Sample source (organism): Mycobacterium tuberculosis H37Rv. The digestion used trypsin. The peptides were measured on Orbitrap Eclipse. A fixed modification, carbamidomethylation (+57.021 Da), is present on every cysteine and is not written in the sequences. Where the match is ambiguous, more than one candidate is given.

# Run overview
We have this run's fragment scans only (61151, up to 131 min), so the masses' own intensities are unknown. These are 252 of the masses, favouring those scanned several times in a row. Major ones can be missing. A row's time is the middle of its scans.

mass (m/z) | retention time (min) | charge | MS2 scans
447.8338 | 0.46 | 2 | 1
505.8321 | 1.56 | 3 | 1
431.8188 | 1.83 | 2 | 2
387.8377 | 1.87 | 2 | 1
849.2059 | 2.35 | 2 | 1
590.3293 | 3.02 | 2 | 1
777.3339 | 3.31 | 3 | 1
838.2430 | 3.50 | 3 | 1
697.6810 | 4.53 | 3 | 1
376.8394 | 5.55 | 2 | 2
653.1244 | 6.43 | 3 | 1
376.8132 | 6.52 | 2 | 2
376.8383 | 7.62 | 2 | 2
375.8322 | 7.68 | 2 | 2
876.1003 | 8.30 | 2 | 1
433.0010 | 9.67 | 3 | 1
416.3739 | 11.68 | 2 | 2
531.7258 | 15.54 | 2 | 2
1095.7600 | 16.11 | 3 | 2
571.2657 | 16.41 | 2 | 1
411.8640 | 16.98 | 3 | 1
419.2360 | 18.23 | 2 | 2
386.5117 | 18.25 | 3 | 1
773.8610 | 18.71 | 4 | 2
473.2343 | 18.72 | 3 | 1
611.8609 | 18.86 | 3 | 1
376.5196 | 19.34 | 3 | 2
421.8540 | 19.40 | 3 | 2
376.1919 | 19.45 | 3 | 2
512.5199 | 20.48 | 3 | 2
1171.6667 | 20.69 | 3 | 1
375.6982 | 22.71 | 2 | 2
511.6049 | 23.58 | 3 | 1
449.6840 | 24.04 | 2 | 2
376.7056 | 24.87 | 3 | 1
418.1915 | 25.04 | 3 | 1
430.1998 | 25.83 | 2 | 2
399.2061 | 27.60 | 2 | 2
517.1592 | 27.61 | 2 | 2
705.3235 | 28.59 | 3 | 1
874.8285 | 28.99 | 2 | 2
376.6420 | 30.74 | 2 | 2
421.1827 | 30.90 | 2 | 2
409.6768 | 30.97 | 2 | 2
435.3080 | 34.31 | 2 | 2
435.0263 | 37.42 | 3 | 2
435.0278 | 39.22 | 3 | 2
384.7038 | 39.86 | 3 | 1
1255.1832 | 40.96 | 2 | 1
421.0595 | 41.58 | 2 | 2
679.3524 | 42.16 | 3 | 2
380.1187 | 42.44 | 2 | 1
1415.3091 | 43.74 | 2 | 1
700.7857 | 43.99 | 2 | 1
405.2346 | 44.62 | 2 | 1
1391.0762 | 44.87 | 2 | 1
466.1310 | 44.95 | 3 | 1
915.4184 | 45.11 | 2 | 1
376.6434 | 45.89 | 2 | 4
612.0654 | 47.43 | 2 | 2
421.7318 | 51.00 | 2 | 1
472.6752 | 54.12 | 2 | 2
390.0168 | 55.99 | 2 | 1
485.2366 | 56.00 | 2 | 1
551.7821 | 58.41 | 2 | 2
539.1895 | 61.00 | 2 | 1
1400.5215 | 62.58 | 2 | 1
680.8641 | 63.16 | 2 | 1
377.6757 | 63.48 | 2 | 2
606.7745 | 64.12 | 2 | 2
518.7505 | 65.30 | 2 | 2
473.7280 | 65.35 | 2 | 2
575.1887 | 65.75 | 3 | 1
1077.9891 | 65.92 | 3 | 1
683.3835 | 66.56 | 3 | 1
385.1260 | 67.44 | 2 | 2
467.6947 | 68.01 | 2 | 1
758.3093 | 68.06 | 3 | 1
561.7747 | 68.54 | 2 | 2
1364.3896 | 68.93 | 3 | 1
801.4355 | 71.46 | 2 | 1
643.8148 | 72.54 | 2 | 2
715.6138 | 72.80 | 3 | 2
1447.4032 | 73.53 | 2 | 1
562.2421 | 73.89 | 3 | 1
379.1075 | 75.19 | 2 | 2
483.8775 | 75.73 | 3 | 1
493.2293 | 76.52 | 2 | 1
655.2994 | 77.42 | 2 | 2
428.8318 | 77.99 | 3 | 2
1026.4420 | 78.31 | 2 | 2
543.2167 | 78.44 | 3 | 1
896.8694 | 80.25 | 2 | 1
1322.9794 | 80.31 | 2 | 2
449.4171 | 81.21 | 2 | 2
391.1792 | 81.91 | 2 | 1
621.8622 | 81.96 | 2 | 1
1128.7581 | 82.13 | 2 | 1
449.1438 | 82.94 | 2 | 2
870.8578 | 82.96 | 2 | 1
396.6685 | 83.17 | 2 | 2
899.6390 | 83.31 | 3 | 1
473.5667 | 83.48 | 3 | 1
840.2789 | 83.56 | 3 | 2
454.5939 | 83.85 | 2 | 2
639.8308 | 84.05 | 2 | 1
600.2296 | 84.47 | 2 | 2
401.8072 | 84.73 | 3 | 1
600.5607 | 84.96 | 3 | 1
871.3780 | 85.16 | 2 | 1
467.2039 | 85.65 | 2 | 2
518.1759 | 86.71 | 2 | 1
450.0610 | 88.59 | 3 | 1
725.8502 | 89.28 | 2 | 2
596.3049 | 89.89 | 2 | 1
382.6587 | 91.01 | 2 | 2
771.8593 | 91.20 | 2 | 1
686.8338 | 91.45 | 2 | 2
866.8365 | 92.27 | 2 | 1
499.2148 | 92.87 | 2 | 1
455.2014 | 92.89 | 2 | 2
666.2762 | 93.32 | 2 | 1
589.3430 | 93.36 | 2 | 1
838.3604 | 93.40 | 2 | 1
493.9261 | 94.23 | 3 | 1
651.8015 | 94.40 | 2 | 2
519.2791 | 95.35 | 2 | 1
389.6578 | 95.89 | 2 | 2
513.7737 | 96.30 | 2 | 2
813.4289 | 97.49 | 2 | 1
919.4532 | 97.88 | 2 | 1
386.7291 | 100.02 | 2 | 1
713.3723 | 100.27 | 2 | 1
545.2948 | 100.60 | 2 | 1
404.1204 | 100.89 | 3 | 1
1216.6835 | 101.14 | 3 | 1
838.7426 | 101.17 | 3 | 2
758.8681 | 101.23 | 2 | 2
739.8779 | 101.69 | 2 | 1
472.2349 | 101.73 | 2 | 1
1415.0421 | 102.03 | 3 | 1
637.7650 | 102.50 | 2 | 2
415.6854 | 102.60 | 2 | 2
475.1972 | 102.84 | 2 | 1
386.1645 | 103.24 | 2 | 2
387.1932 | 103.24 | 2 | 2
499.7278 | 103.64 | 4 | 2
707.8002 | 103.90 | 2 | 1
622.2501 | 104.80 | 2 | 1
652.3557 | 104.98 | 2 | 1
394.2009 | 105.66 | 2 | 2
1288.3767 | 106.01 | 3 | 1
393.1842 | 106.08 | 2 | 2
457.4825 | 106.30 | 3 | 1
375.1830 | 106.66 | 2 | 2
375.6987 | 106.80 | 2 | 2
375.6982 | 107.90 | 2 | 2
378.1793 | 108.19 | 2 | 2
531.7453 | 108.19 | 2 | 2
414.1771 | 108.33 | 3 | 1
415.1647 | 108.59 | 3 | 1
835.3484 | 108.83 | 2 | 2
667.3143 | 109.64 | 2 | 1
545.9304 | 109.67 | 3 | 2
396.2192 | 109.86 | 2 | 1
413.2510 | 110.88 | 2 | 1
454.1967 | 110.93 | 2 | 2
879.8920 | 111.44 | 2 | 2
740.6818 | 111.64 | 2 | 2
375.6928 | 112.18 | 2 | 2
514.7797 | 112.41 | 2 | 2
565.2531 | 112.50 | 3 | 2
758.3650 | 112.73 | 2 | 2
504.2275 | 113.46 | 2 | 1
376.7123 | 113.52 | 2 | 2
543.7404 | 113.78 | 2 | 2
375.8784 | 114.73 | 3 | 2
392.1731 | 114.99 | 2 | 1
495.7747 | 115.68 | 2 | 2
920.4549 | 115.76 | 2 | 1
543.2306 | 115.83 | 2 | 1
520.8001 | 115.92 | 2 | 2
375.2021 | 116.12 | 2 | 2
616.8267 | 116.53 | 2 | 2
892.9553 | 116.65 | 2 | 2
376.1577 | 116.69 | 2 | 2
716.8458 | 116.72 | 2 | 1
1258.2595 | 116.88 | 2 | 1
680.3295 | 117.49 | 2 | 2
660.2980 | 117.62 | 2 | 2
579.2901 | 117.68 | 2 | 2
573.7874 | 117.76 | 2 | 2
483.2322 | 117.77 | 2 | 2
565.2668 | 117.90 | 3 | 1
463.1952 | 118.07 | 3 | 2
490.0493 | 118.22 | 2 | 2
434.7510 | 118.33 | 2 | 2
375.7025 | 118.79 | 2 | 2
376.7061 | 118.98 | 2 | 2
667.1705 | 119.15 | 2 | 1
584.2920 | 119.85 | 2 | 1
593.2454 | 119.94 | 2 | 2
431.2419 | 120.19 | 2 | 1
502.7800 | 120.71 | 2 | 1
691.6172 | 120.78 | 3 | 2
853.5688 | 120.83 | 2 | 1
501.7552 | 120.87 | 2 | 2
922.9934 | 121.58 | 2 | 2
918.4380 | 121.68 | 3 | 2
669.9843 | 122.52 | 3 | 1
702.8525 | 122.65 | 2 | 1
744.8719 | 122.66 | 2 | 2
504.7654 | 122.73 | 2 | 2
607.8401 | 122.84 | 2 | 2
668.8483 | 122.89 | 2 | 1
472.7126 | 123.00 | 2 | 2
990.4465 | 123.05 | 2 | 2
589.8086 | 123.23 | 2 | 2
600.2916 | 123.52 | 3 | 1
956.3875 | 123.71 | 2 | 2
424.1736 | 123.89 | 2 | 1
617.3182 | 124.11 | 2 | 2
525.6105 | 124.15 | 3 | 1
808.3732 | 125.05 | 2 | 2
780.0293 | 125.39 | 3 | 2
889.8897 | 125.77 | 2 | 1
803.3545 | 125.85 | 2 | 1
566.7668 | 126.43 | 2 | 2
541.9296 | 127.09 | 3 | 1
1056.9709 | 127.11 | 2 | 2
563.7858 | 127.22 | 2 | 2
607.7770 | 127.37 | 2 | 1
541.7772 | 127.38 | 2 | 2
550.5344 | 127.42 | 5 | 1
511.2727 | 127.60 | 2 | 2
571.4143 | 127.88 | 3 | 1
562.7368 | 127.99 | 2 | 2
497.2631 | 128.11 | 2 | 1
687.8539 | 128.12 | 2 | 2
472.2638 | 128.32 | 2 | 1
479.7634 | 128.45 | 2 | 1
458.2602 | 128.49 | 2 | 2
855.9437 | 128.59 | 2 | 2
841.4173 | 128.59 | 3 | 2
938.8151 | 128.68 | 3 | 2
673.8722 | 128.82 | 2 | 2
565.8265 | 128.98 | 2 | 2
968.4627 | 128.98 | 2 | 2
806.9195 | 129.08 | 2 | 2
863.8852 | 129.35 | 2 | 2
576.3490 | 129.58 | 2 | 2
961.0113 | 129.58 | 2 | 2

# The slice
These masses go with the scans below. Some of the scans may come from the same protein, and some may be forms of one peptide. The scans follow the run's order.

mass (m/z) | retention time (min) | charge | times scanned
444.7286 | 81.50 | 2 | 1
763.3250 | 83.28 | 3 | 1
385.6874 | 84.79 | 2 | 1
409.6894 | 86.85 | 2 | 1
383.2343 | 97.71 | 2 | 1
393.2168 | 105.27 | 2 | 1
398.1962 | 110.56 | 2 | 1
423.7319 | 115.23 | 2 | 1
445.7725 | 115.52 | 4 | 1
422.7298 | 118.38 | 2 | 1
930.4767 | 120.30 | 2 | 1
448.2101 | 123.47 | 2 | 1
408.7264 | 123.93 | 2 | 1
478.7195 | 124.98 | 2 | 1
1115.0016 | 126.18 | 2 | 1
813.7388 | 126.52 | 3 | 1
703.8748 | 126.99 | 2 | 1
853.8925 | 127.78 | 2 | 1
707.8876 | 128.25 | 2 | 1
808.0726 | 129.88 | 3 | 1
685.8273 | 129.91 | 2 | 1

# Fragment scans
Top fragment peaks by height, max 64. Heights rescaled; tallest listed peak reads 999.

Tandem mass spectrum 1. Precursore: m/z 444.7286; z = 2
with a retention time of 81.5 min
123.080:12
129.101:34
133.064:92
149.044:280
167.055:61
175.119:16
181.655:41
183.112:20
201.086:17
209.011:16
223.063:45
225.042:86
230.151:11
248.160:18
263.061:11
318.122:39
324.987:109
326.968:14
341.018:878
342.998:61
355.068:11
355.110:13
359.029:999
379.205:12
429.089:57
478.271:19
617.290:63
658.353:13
What it could be:
1) [Gln->pyro-Glu]-QVAEVMTK (strong)
Source protein: Inosine-5'-monophosphate dehydrogenase (guaB, P9WKI7)
Identified fragments: 248.160 = y2, 379.205 = y3, 478.271 = y4, 129.101 = y1-H2O, 230.151 = y2-H2O, 183.112 = a2

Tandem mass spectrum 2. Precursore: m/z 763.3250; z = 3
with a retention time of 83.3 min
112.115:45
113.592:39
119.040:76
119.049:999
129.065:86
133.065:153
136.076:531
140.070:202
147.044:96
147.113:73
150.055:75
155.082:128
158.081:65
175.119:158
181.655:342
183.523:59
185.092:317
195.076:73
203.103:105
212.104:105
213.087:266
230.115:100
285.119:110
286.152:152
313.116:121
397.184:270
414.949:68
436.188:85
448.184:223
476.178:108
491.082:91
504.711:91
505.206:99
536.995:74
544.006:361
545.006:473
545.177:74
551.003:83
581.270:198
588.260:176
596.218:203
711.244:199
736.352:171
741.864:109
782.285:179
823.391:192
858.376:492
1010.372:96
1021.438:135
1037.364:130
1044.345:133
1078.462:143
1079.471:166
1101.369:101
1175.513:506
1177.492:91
What it could be:
1) [Gln->pyro-Glu]-QSGGYGPSPGGGQPGYGGYGEYGR (strong)
Source protein: FHA domain-containing protein FhaA (fhaA, P71590)
Identified fragments: 175.119 = y1, 581.270 = y5, 858.376 = y8, 1021.438 = y9, 1078.462 = y10, 1175.513 = y11, 588.260 = y11^2, 313.116 = b4, 476.178 = b5, 285.119 = a4, 448.184 = a5, 212.104 = internal PGG, 397.184 = internal PGGGQ, 136.076 = imm Y, 1079.471 = y10 isotope

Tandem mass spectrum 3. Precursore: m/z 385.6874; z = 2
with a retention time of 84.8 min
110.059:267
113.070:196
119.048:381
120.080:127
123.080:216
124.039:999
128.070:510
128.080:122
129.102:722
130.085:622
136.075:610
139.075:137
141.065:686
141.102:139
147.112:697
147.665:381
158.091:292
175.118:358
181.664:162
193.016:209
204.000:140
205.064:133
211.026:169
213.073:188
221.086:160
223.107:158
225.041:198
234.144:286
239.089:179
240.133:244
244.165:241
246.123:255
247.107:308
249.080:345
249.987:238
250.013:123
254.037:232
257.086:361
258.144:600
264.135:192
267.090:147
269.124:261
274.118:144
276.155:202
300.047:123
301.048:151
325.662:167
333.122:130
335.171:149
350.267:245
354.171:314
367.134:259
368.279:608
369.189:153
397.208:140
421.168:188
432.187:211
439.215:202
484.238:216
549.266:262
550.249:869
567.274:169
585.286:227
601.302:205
What it could be:
1) GGATSYSK (very strong)
Source protein: Inosine-5'-monophosphate dehydrogenase (guaB, P9WKI7)
Identified fragments: 147.112 = y1, 234.144 = y2, 397.208 = y3, 484.238 = y4, 585.286 = y5, 129.102 = y1-H2O, 130.085 = y1-NH3, 567.274 = y5-H2O, 269.124 = b4-H2O, 158.091 = a3, 136.075 = imm Y

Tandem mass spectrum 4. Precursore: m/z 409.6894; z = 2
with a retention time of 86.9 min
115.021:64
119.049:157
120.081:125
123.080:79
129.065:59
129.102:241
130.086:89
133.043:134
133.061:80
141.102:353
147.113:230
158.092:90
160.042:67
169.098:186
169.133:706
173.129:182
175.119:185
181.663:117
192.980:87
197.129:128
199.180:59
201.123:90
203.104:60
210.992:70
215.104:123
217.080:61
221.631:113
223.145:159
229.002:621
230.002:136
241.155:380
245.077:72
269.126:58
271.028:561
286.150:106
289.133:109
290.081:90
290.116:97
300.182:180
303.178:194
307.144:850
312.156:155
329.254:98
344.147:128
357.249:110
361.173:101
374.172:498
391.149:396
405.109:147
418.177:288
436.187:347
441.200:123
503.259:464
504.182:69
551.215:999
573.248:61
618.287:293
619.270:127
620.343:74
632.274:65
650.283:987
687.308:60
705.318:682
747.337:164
What it could be:
1) APVDECK (very strong)
Source protein: DNA-directed RNA polymerase subunit beta (rpoB, P9WGY9)
Identified fragments: 147.113 = y1, 307.144 = y2, 436.187 = y3, 551.215 = y4, 650.283 = y5, 747.337 = y6, 374.172 = y6^2, 169.098 = b2, 129.102 = y1-H2O, 130.086 = y1-NH3, 289.133 = y2-H2O, 290.116 = y2-NH3, 418.177 = y3-H2O, 632.274 = y5-H2O, 141.102 = a2, 312.156 = internal PVD, 344.147 = internal VDE, 405.109 = internal DEC, 441.200 = internal PVDE, 133.043 = imm C(cam)

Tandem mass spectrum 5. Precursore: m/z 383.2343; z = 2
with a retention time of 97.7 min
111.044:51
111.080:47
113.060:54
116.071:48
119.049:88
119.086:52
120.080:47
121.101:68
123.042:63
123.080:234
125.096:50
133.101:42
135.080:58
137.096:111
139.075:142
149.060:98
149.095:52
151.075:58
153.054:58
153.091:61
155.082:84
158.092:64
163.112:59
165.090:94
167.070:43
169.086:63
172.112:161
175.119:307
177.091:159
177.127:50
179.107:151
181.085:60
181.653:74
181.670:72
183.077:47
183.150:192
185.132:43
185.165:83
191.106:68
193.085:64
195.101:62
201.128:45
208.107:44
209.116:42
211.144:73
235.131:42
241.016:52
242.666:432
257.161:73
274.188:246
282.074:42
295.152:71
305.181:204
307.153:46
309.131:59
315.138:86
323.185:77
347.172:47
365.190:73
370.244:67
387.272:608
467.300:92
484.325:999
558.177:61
What it could be:
1) [Gln->pyro-Glu]-QAVPLVR (very strong)
Source protein: DNA-directed RNA polymerase subunit beta (rpoB, P9WGY9)
Identified fragments: 175.119 = y1, 274.188 = y2, 387.272 = y3, 484.325 = y4, 242.666 = y4^2, 183.077 = b2, 158.092 = y1-NH3, 257.161 = y2-NH3, 370.244 = y3-NH3, 467.300 = y4-NH3, 155.082 = a2, 183.150 = internal PL-CO, 211.144 = internal PL

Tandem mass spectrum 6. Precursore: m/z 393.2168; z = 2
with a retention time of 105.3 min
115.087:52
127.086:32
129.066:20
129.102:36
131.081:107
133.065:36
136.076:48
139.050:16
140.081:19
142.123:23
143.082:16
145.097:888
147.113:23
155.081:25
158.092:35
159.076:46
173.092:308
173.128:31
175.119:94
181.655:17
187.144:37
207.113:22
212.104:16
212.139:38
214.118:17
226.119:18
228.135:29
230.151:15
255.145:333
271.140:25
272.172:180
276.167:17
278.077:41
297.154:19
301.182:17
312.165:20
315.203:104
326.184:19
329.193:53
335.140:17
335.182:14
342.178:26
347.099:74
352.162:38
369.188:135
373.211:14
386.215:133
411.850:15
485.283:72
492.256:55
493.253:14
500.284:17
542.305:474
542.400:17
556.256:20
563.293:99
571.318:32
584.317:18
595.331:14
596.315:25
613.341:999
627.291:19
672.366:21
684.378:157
What it could be:
1) TAAGVNPR (very strong)
Source protein: Large ribosomal subunit protein uL3 (rplC, P9WH87)
Identified fragments: 175.119 = y1, 272.172 = y2, 386.215 = y3, 485.283 = y4, 542.305 = y5, 613.341 = y6, 684.378 = y7, 173.092 = b2, 158.092 = y1-NH3, 255.145 = y2-NH3, 369.188 = y3-NH3, 596.315 = y6-NH3, 155.081 = b2-H2O, 226.119 = b3-H2O, 145.097 = a2, 115.087 = internal AA-CO, 129.066 = internal AG, 143.082 = internal AA, 212.104 = internal NP, 214.118 = internal VN, 228.135 = internal AGV, 271.140 = internal GVN, 342.178 = internal AGVN

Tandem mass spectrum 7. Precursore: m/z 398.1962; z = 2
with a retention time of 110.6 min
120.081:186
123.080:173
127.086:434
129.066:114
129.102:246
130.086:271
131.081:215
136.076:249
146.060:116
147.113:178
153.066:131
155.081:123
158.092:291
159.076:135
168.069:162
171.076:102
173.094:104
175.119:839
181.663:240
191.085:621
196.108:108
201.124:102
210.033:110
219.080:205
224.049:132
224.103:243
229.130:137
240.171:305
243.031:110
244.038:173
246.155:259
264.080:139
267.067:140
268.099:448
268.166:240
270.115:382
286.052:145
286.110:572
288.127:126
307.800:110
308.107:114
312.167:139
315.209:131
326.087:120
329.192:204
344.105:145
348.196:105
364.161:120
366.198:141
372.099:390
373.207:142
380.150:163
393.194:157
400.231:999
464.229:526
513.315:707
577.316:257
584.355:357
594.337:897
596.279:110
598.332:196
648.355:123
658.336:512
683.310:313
What it could be:
1) M[Oxidation]AIAM[Oxidation]AR (very strong)
Source protein: Inosine-5'-monophosphate dehydrogenase (guaB, P9WKI7)
Identified fragments: 175.119 = y1, 246.155 = y2, 393.194 = y3, 464.229 = y4, 577.316 = y5, 648.355 = y6, 219.080 = b2, 158.092 = y1-NH3, 229.130 = y2-NH3, 329.192 = y3-CH4SO, 400.231 = y4-CH4SO, 224.103 = y4-NH3^2, 513.315 = y5-CH4SO, 584.355 = y6-CH4SO, 155.081 = b2-CH4SO, 268.166 = b3-CH4SO, 191.085 = a2, 366.198 = precursor-CH4SO^2

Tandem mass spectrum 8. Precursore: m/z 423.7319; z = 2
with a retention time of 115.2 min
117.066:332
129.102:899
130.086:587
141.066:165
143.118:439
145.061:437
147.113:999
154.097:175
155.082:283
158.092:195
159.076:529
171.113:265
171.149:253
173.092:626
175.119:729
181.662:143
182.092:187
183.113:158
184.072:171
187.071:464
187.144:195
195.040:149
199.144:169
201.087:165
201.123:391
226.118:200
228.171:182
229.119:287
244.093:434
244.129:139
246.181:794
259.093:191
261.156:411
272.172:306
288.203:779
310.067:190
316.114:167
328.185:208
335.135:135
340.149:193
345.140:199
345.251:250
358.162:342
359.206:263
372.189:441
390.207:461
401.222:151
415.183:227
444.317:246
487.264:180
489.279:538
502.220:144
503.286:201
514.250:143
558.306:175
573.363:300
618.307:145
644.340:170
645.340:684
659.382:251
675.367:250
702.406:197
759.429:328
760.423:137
What it could be:
1) SGEEVVVK (very strong)
Source protein: Uncharacterized protein Rv0647c (Rv0647c, P9WQI1)
Identified fragments: 147.113 = y1, 246.181 = y2, 345.251 = y3, 444.317 = y4, 573.363 = y5, 702.406 = y6, 759.429 = y7, 145.061 = b2, 502.220 = b5, 129.102 = y1-H2O, 130.086 = y1-NH3, 228.171 = y2-H2O, 117.066 = a2, 316.114 = internal GEE, 328.185 = internal EVV, 340.149 = internal EEV-H2O, 358.162 = internal EEV, 415.183 = internal GEEV

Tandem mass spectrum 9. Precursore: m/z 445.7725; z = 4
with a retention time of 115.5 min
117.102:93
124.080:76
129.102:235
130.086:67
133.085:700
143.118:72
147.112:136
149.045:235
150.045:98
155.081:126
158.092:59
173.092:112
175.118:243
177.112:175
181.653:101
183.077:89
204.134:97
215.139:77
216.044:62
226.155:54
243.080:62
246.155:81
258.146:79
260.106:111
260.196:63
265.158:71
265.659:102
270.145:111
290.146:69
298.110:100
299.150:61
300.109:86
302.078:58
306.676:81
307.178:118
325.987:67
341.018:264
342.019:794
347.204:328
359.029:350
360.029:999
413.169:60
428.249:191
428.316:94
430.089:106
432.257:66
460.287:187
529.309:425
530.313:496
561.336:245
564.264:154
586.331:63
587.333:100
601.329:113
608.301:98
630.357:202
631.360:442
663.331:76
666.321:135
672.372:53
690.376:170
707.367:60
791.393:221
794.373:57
What it could be: unknown

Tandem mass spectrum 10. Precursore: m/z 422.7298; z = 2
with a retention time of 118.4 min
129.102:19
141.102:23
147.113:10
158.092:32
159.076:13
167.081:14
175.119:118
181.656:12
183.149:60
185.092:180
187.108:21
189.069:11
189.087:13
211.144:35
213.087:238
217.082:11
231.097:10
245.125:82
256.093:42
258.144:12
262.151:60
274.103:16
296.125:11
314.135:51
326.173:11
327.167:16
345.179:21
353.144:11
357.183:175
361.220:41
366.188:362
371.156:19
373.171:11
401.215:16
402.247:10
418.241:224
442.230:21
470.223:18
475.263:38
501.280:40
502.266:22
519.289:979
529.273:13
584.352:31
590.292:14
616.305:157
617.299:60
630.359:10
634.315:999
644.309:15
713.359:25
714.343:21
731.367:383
What it could be:
1) LPDTGVSR (very strong)
Source protein: FHA domain-containing protein FhaA (fhaA, P71590)
Identified fragments: 175.119 = y1, 262.151 = y2, 361.220 = y3, 418.241 = y4, 519.289 = y5, 634.315 = y6, 731.367 = y7, 366.188 = y7^2, 211.144 = b2, 326.173 = b3, 158.092 = y1-NH3, 245.125 = y2-NH3, 401.215 = y4-NH3, 501.280 = y5-H2O, 502.266 = y5-NH3, 616.305 = y6-H2O, 713.359 = y7-H2O, 714.343 = y7-NH3, 357.183 = y7-H2O^2, 183.149 = a2, 159.076 = internal TG, 185.092 = internal PD-CO, 187.108 = internal VS, 189.087 = internal DT-CO, 213.087 = internal PD, 217.082 = internal DT, 256.093 = internal DTG-H2O, 258.144 = internal TGV, 274.103 = internal DTG, 296.125 = internal PDT-H2O, 314.135 = internal PDT, 345.179 = internal TGVS, 371.156 = internal PDTG, 373.171 = internal DTGV, 470.223 = internal PDTGV

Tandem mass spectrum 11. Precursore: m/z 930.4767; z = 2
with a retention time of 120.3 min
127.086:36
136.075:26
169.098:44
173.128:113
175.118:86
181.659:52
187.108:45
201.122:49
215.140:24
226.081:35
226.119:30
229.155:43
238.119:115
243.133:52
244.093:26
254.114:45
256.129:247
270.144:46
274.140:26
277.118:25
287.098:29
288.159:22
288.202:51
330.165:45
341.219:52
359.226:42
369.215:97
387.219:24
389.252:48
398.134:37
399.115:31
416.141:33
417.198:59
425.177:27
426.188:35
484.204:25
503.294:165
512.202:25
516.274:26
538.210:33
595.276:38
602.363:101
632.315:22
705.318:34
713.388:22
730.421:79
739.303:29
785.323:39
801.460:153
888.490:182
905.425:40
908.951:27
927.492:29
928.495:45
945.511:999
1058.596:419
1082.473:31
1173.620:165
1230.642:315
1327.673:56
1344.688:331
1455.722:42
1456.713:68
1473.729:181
What it could be:
1) VSSIENGDIGSAQVNTLR (very strong)
Source protein: Putative antitoxin HigA2 (higA2, O53467)
Identified fragments: 175.118 = y1, 288.202 = y2, 389.252 = y3, 503.294 = y4, 602.363 = y5, 730.421 = y6, 801.460 = y7, 888.490 = y8, 945.511 = y9, 1058.596 = y10, 1173.620 = y11, 1230.642 = y12, 1344.688 = y13, 1473.729 = y14, 187.108 = b2, 274.140 = b3, 713.388 = y6-NH3, 927.492 = y9-H2O, 1455.722 = y14-H2O, 1456.713 = y14-NH3, 169.098 = b2-H2O, 256.129 = b3-H2O, 369.215 = b4-H2O, 173.128 = internal SI-CO, 201.122 = internal SI, 215.140 = internal TL, 226.081 = internal EN-H2O, 243.133 = internal IE, 244.093 = internal EN, 287.098 = internal NGD, 330.165 = internal SIE, 416.141 = internal ENGD, 417.198 = internal SSIE

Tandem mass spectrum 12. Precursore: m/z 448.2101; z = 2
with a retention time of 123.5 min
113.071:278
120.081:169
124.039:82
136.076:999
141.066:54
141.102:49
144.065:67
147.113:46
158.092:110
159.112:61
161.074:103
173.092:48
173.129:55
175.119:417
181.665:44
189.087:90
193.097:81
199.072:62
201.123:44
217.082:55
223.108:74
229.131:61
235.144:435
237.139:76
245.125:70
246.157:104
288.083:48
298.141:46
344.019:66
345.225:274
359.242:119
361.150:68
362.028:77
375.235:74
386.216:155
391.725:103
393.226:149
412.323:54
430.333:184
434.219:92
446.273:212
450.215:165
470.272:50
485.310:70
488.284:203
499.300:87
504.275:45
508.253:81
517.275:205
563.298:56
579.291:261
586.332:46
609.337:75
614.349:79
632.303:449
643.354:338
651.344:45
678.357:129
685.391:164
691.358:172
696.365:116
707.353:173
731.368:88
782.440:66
What it could be:
1) GMGSLGAM[Oxidation]R (strong)
Source protein: Inosine-5'-monophosphate dehydrogenase (guaB, P9WKI7)
Identified fragments: 175.119 = y1, 450.215 = y4, 563.298 = y5, 707.353 = y7, 158.092 = y1-NH3, 386.216 = y4-CH4SO, 499.300 = y5-CH4SO, 586.332 = y6-CH4SO, 643.354 = y7-CH4SO, 161.074 = a2
Further peaks fit a co-eluting peptide: EASYASLR (2+, m/z 448.73): 375.235 = y3, 446.273 = y4, 609.337 = y5, 696.365 = y6

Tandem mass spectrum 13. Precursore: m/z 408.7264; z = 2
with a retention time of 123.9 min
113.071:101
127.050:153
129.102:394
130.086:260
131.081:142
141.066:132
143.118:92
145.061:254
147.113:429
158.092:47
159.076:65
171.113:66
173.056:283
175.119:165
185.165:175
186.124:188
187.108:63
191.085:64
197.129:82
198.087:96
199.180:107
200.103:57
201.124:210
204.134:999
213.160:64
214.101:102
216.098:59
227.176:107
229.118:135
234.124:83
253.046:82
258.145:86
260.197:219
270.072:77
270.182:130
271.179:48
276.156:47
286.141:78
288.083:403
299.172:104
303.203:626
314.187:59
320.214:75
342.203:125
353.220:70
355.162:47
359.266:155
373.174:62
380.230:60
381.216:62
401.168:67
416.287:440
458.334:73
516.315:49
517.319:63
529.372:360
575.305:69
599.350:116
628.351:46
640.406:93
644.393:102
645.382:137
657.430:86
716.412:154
What it could be:
1) DGDILVGK (very strong)
Source protein: DNA-directed RNA polymerase subunit beta (rpoB, P9WGY9)
Identified fragments: 147.113 = y1, 204.134 = y2, 303.203 = y3, 416.287 = y4, 529.372 = y5, 644.393 = y6, 173.056 = b2, 288.083 = b3, 401.168 = b4, 129.102 = y1-H2O, 130.086 = y1-NH3, 186.124 = y2-H2O, 187.108 = y2-NH3, 314.187 = y6-NH3^2, 270.072 = b3-H2O, 145.061 = a2, 373.174 = a4, 185.165 = internal LV-CO, 199.180 = internal IL-CO, 201.124 = internal DI-CO, 213.160 = internal LV, 227.176 = internal IL, 229.118 = internal DI, 270.182 = internal LVG, 286.141 = internal GDI, 342.203 = internal DIL

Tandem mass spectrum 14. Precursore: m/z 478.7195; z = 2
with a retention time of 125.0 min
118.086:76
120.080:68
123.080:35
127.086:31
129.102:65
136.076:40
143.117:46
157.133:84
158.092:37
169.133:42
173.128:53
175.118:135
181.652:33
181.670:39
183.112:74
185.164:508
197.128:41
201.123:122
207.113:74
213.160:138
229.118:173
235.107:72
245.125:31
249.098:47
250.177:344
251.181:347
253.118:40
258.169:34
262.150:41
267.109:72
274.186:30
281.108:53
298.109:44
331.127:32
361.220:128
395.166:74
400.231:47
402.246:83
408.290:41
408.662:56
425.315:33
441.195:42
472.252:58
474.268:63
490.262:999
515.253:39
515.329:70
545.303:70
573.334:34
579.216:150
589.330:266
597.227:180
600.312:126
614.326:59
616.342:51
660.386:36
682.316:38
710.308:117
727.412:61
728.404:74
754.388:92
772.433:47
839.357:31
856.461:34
What it could be:
1) EHQSDIEV (strong)
Source protein: Uncharacterized protein Rv0647c (Rv0647c, P9WQI1)
Identified fragments: 118.086 = y1, 267.109 = b2, 395.166 = b3, 597.227 = b5, 710.308 = b6, 839.357 = b7, 229.118 = y2-H2O, 249.098 = b2-H2O, 579.216 = b5-H2O, 682.316 = a6
Further peaks fit a co-eluting peptide: VELVDQPR (2+, m/z 478.26): 175.118 = y1, 400.231 = y3, 515.253 = y4, 614.326 = y5, 727.412 = y6

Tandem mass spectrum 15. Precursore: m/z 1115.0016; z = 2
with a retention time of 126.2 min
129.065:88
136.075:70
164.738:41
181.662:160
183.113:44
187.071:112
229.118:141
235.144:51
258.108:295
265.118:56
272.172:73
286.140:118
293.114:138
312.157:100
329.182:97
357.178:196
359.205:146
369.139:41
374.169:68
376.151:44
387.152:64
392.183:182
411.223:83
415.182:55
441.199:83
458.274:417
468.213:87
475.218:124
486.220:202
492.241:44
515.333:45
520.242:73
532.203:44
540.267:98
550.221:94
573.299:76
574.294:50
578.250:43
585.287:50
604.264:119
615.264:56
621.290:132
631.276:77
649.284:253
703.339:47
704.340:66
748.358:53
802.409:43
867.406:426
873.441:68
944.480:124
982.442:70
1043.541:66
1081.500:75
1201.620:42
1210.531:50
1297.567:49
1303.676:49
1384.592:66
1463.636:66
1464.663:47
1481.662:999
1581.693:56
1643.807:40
What it could be:
1) AGEVEYVPSSEVDYMDVSPR (very strong)
Source protein: DNA-directed RNA polymerase subunit beta (rpoB, P9WGY9)
Identified fragments: 272.172 = y2, 359.205 = y3, 458.274 = y4, 573.299 = y5, 704.340 = y6, 867.406 = y7, 982.442 = y8, 1081.500 = y9, 1210.531 = y10, 1297.567 = y11, 1384.592 = y12, 1481.662 = y13, 129.065 = b2, 258.108 = b3, 357.178 = b4, 486.220 = b5, 649.284 = b6, 748.358 = b7, 1463.636 = y13-H2O, 468.213 = b5-H2O, 631.276 = b6-H2O, 329.182 = a4, 621.290 = a6, 187.071 = internal GE, 229.118 = internal EV, 265.118 = internal EY-CO, 286.140 = internal GEV, 293.114 = internal EY, 374.169 = internal VEY-H2O, 392.183 = internal VEY, 415.182 = internal GEVE, 615.264 = internal PSSEVD, 136.075 = imm Y

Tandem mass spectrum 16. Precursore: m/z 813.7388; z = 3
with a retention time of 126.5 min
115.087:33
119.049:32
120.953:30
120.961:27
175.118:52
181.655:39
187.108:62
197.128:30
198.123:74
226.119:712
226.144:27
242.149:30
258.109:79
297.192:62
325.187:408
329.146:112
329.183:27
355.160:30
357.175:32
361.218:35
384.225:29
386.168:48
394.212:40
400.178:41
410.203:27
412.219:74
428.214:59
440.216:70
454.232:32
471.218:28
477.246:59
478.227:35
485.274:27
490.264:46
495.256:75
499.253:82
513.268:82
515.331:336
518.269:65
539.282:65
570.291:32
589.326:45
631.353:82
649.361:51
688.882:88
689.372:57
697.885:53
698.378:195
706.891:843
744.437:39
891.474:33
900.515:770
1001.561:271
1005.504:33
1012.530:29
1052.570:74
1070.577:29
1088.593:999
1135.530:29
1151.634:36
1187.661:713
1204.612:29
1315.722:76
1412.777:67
What it could be:
1) SAGPPPVVDADEVGAANM[Oxidation]ILTNGAR as its M+1 isotope (strong)
Source protein: Pup deamidase/depupylase (dop, P9WNU9)
Identified fragments: 175.118 = y1, 518.269 = y5, 631.353 = y6, 744.437 = y7, 1005.504 = y9, 1204.612 = y12, 410.203 = b5, 1135.530 = b12

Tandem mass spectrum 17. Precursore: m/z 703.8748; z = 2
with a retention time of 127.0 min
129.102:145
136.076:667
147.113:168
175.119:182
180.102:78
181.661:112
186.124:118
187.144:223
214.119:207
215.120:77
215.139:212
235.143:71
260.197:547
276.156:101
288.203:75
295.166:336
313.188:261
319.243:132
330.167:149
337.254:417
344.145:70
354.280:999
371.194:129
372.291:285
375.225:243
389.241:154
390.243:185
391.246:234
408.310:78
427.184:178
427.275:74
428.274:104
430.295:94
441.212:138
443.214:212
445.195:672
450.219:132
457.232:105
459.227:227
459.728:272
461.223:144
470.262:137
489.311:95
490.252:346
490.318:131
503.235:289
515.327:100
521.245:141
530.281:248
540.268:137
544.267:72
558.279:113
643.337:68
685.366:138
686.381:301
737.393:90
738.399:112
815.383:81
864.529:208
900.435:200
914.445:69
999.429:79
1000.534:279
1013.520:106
What it could be:
1) VVDGVVSDEIVYL (weak)
2) VVDGVVSDELVYL (weak)
Source protein: DNA-directed RNA polymerase subunit beta (rpoB, P9WGY9), if the peptide is right
Identified fragments (top candidate): 295.166 = y2, 371.194 = b4, 470.262 = b5, 900.435 = b9, 1013.520 = b10, 489.311 = y4-H2O, 136.076 = imm Y

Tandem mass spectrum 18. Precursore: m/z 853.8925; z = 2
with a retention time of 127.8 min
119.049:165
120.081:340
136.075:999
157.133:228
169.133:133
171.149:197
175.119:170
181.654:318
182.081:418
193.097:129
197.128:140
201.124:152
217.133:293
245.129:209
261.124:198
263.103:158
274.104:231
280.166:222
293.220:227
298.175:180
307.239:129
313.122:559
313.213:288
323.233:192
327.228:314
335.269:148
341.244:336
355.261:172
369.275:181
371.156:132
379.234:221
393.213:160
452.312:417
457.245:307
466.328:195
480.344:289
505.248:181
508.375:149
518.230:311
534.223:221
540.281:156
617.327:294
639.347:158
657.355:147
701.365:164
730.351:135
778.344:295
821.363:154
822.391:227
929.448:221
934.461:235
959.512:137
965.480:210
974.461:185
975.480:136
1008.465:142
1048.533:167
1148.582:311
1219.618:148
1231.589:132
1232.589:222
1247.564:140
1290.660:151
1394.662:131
What it could be:
1) SGEPFPYPVTVGYMY (very strong)
Source protein: DNA-directed RNA polymerase subunit beta (rpoB, P9WGY9)
Identified fragments: 182.081 = y1, 313.122 = y2, 929.448 = y8, 274.104 = b3, 371.156 = b4, 518.230 = b5, 778.344 = b7, 974.461 = b9, 1231.589 = b12, 1394.662 = b13, 280.166 = internal PVT-H2O, 298.175 = internal PVT, 457.245 = internal PYPV, 505.248 = internal PFPY, 617.327 = internal PVTVGY, 701.365 = internal PFPYPV, 120.081 = imm F, 136.075 = imm Y

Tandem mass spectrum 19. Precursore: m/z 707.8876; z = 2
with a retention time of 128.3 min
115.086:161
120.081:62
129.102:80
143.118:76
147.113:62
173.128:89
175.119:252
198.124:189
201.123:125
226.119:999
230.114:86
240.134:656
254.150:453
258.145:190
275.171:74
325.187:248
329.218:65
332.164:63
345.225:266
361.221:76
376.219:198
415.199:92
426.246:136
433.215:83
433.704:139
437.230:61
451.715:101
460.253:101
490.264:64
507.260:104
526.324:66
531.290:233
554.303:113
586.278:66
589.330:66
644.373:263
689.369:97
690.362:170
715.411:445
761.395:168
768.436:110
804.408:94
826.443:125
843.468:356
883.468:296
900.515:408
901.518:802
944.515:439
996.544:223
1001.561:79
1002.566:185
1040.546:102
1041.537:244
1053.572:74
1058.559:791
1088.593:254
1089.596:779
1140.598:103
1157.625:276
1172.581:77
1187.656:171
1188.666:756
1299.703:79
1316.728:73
What it could be:
1) ASVVNTQALADVAR (very strong)
Source protein: Ribonuclease 3 (rnc, P9WH03)
Identified fragments: 175.119 = y1, 345.225 = y3, 460.253 = y4, 531.290 = y5, 644.373 = y6, 715.411 = y7, 843.468 = y8, 944.515 = y9, 1058.559 = y10, 1157.625 = y11, 258.145 = b3, 826.443 = y8-NH3, 1040.546 = y10-H2O, 1041.537 = y10-NH3, 1140.598 = y11-NH3, 240.134 = b3-H2O

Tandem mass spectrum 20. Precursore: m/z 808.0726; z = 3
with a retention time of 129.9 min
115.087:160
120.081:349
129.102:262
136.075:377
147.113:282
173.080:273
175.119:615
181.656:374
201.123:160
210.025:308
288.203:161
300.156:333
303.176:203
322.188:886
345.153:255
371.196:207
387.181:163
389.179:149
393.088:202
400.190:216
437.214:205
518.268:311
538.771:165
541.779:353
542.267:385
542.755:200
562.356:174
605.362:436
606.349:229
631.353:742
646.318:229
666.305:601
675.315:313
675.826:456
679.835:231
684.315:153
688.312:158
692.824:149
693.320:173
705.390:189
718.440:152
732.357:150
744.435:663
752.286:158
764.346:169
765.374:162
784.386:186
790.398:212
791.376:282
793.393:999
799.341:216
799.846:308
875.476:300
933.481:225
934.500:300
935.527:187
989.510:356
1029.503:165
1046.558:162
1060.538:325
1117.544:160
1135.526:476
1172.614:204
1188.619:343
What it could be:
1) SAGPPPVVDADEVGAANMILTNGAR (strong)
Source protein: Pup deamidase/depupylase (dop, P9WNU9)
Identified fragments: 175.119 = y1, 303.176 = y3, 518.268 = y5, 631.353 = y6, 744.435 = y7, 875.476 = y8, 989.510 = y9, 1188.619 = y12, 705.390 = b8, 1135.526 = b12, 400.190 = y4-NH3, 793.393 = y16-NH3^2

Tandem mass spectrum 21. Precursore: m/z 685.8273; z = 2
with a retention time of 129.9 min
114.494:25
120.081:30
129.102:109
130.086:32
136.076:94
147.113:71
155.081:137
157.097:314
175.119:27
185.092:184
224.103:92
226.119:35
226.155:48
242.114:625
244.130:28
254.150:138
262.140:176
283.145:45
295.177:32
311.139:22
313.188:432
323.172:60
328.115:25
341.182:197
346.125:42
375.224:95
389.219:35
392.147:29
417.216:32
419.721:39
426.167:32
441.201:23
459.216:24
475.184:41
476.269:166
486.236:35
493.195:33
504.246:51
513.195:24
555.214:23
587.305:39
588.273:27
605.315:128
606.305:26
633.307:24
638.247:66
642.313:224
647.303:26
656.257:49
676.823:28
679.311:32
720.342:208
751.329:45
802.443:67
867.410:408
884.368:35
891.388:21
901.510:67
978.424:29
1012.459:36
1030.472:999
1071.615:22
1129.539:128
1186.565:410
What it could be:
1) SPGVYFDETIDK (very strong)
Source protein: DNA-directed RNA polymerase subunit beta (rpoB, P9WGY9)
Identified fragments: 147.113 = y1, 262.140 = y2, 375.224 = y3, 476.269 = y4, 605.315 = y5, 720.342 = y6, 867.410 = y7, 1030.472 = y8, 1129.539 = y9, 1186.565 = y10, 642.313 = y11^2, 185.092 = b2, 242.114 = b3, 341.182 = b4, 504.246 = b5, 129.102 = y1-H2O, 130.086 = y1-NH3, 244.130 = y2-H2O, 587.305 = y5-H2O, 1012.459 = y8-H2O, 224.103 = b3-H2O, 323.172 = b4-H2O, 486.236 = b5-H2O, 633.307 = b6-H2O, 978.424 = b9-H2O, 157.097 = a2, 313.188 = a4, 676.823 = precursor-H2O^2, 155.081 = internal PG, 254.150 = internal PGV, 283.145 = internal YF-CO, 311.139 = internal YF, 328.115 = internal DET-H2O, 346.125 = internal DET, 392.147 = internal FDE, 417.216 = internal PGVY, 426.167 = internal YFD, 493.195 = internal FDET, 679.311 = internal PGVYFD, 120.081 = imm F, 136.076 = imm Y

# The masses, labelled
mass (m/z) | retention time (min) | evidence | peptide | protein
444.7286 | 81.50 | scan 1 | [Gln->pyro-Glu]-QVAEVMTK | guaB
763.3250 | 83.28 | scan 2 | [Gln->pyro-Glu]-QSGGYGPSPGGGQPGYGGYGEYGR | fhaA
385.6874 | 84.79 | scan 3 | GGATSYSK | guaB
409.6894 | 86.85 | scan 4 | APVDECK | rpoB
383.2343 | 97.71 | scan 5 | [Gln->pyro-Glu]-QAVPLVR | rpoB
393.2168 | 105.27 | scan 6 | TAAGVNPR | rplC
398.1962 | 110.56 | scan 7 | M[Oxidation]AIAM[Oxidation]AR | guaB
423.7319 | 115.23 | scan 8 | SGEEVVVK | Rv0647c
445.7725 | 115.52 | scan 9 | no label | -
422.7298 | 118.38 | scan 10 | LPDTGVSR | fhaA
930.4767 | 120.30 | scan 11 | VSSIENGDIGSAQVNTLR | higA2
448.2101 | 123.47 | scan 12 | GMGSLGAM[Oxidation]R | guaB
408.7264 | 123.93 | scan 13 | DGDILVGK | rpoB
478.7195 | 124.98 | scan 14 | EHQSDIEV | Rv0647c
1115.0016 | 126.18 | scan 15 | AGEVEYVPSSEVDYMDVSPR | rpoB
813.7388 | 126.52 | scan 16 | SAGPPPVVDADEVGAANM[Oxidation]ILTNGAR as its M+1 isotope | dop
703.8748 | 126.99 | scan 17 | VVDGVVSDEIVYL (only a guess) | rpoB, if the peptide is right
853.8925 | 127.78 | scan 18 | SGEPFPYPVTVGYMY | rpoB
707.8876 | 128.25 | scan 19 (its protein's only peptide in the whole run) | ASVVNTQALADVAR | rnc (rests on one peptide)
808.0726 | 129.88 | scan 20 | SAGPPPVVDADEVGAANMILTNGAR | dop
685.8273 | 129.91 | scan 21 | SPGVYFDETIDK | rpoB

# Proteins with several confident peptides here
- Scans 1, 3, 7 and 12: 4 peptides of Inosine-5'-monophosphate dehydrogenase (guaB, P9WKI7). These scans cover residues 93-99, 184-191, 423-431 and 434-441 of its 529 residues.
- Scans 2 and 10: 2 peptides of FHA domain-containing protein FhaA (fhaA, P71590). These scans cover residues 300-323 and 467-474 of its 527 residues.
- Scans 4, 5, 13, 15, 18 and 21: 6 peptides of DNA-directed RNA polymerase subunit beta (rpoB, P9WGY9). These scans cover residues 117-123, 182-193, 565-584, 614-620, 798-805 and 1015-1029 of its 1178 residues. Scan 17 may belong here too.
- Scans 8 and 14: 2 peptides of Uncharacterized protein Rv0647c (Rv0647c, P9WQI1). These scans cover residues 183-190 and 481-488 of its 488 residues.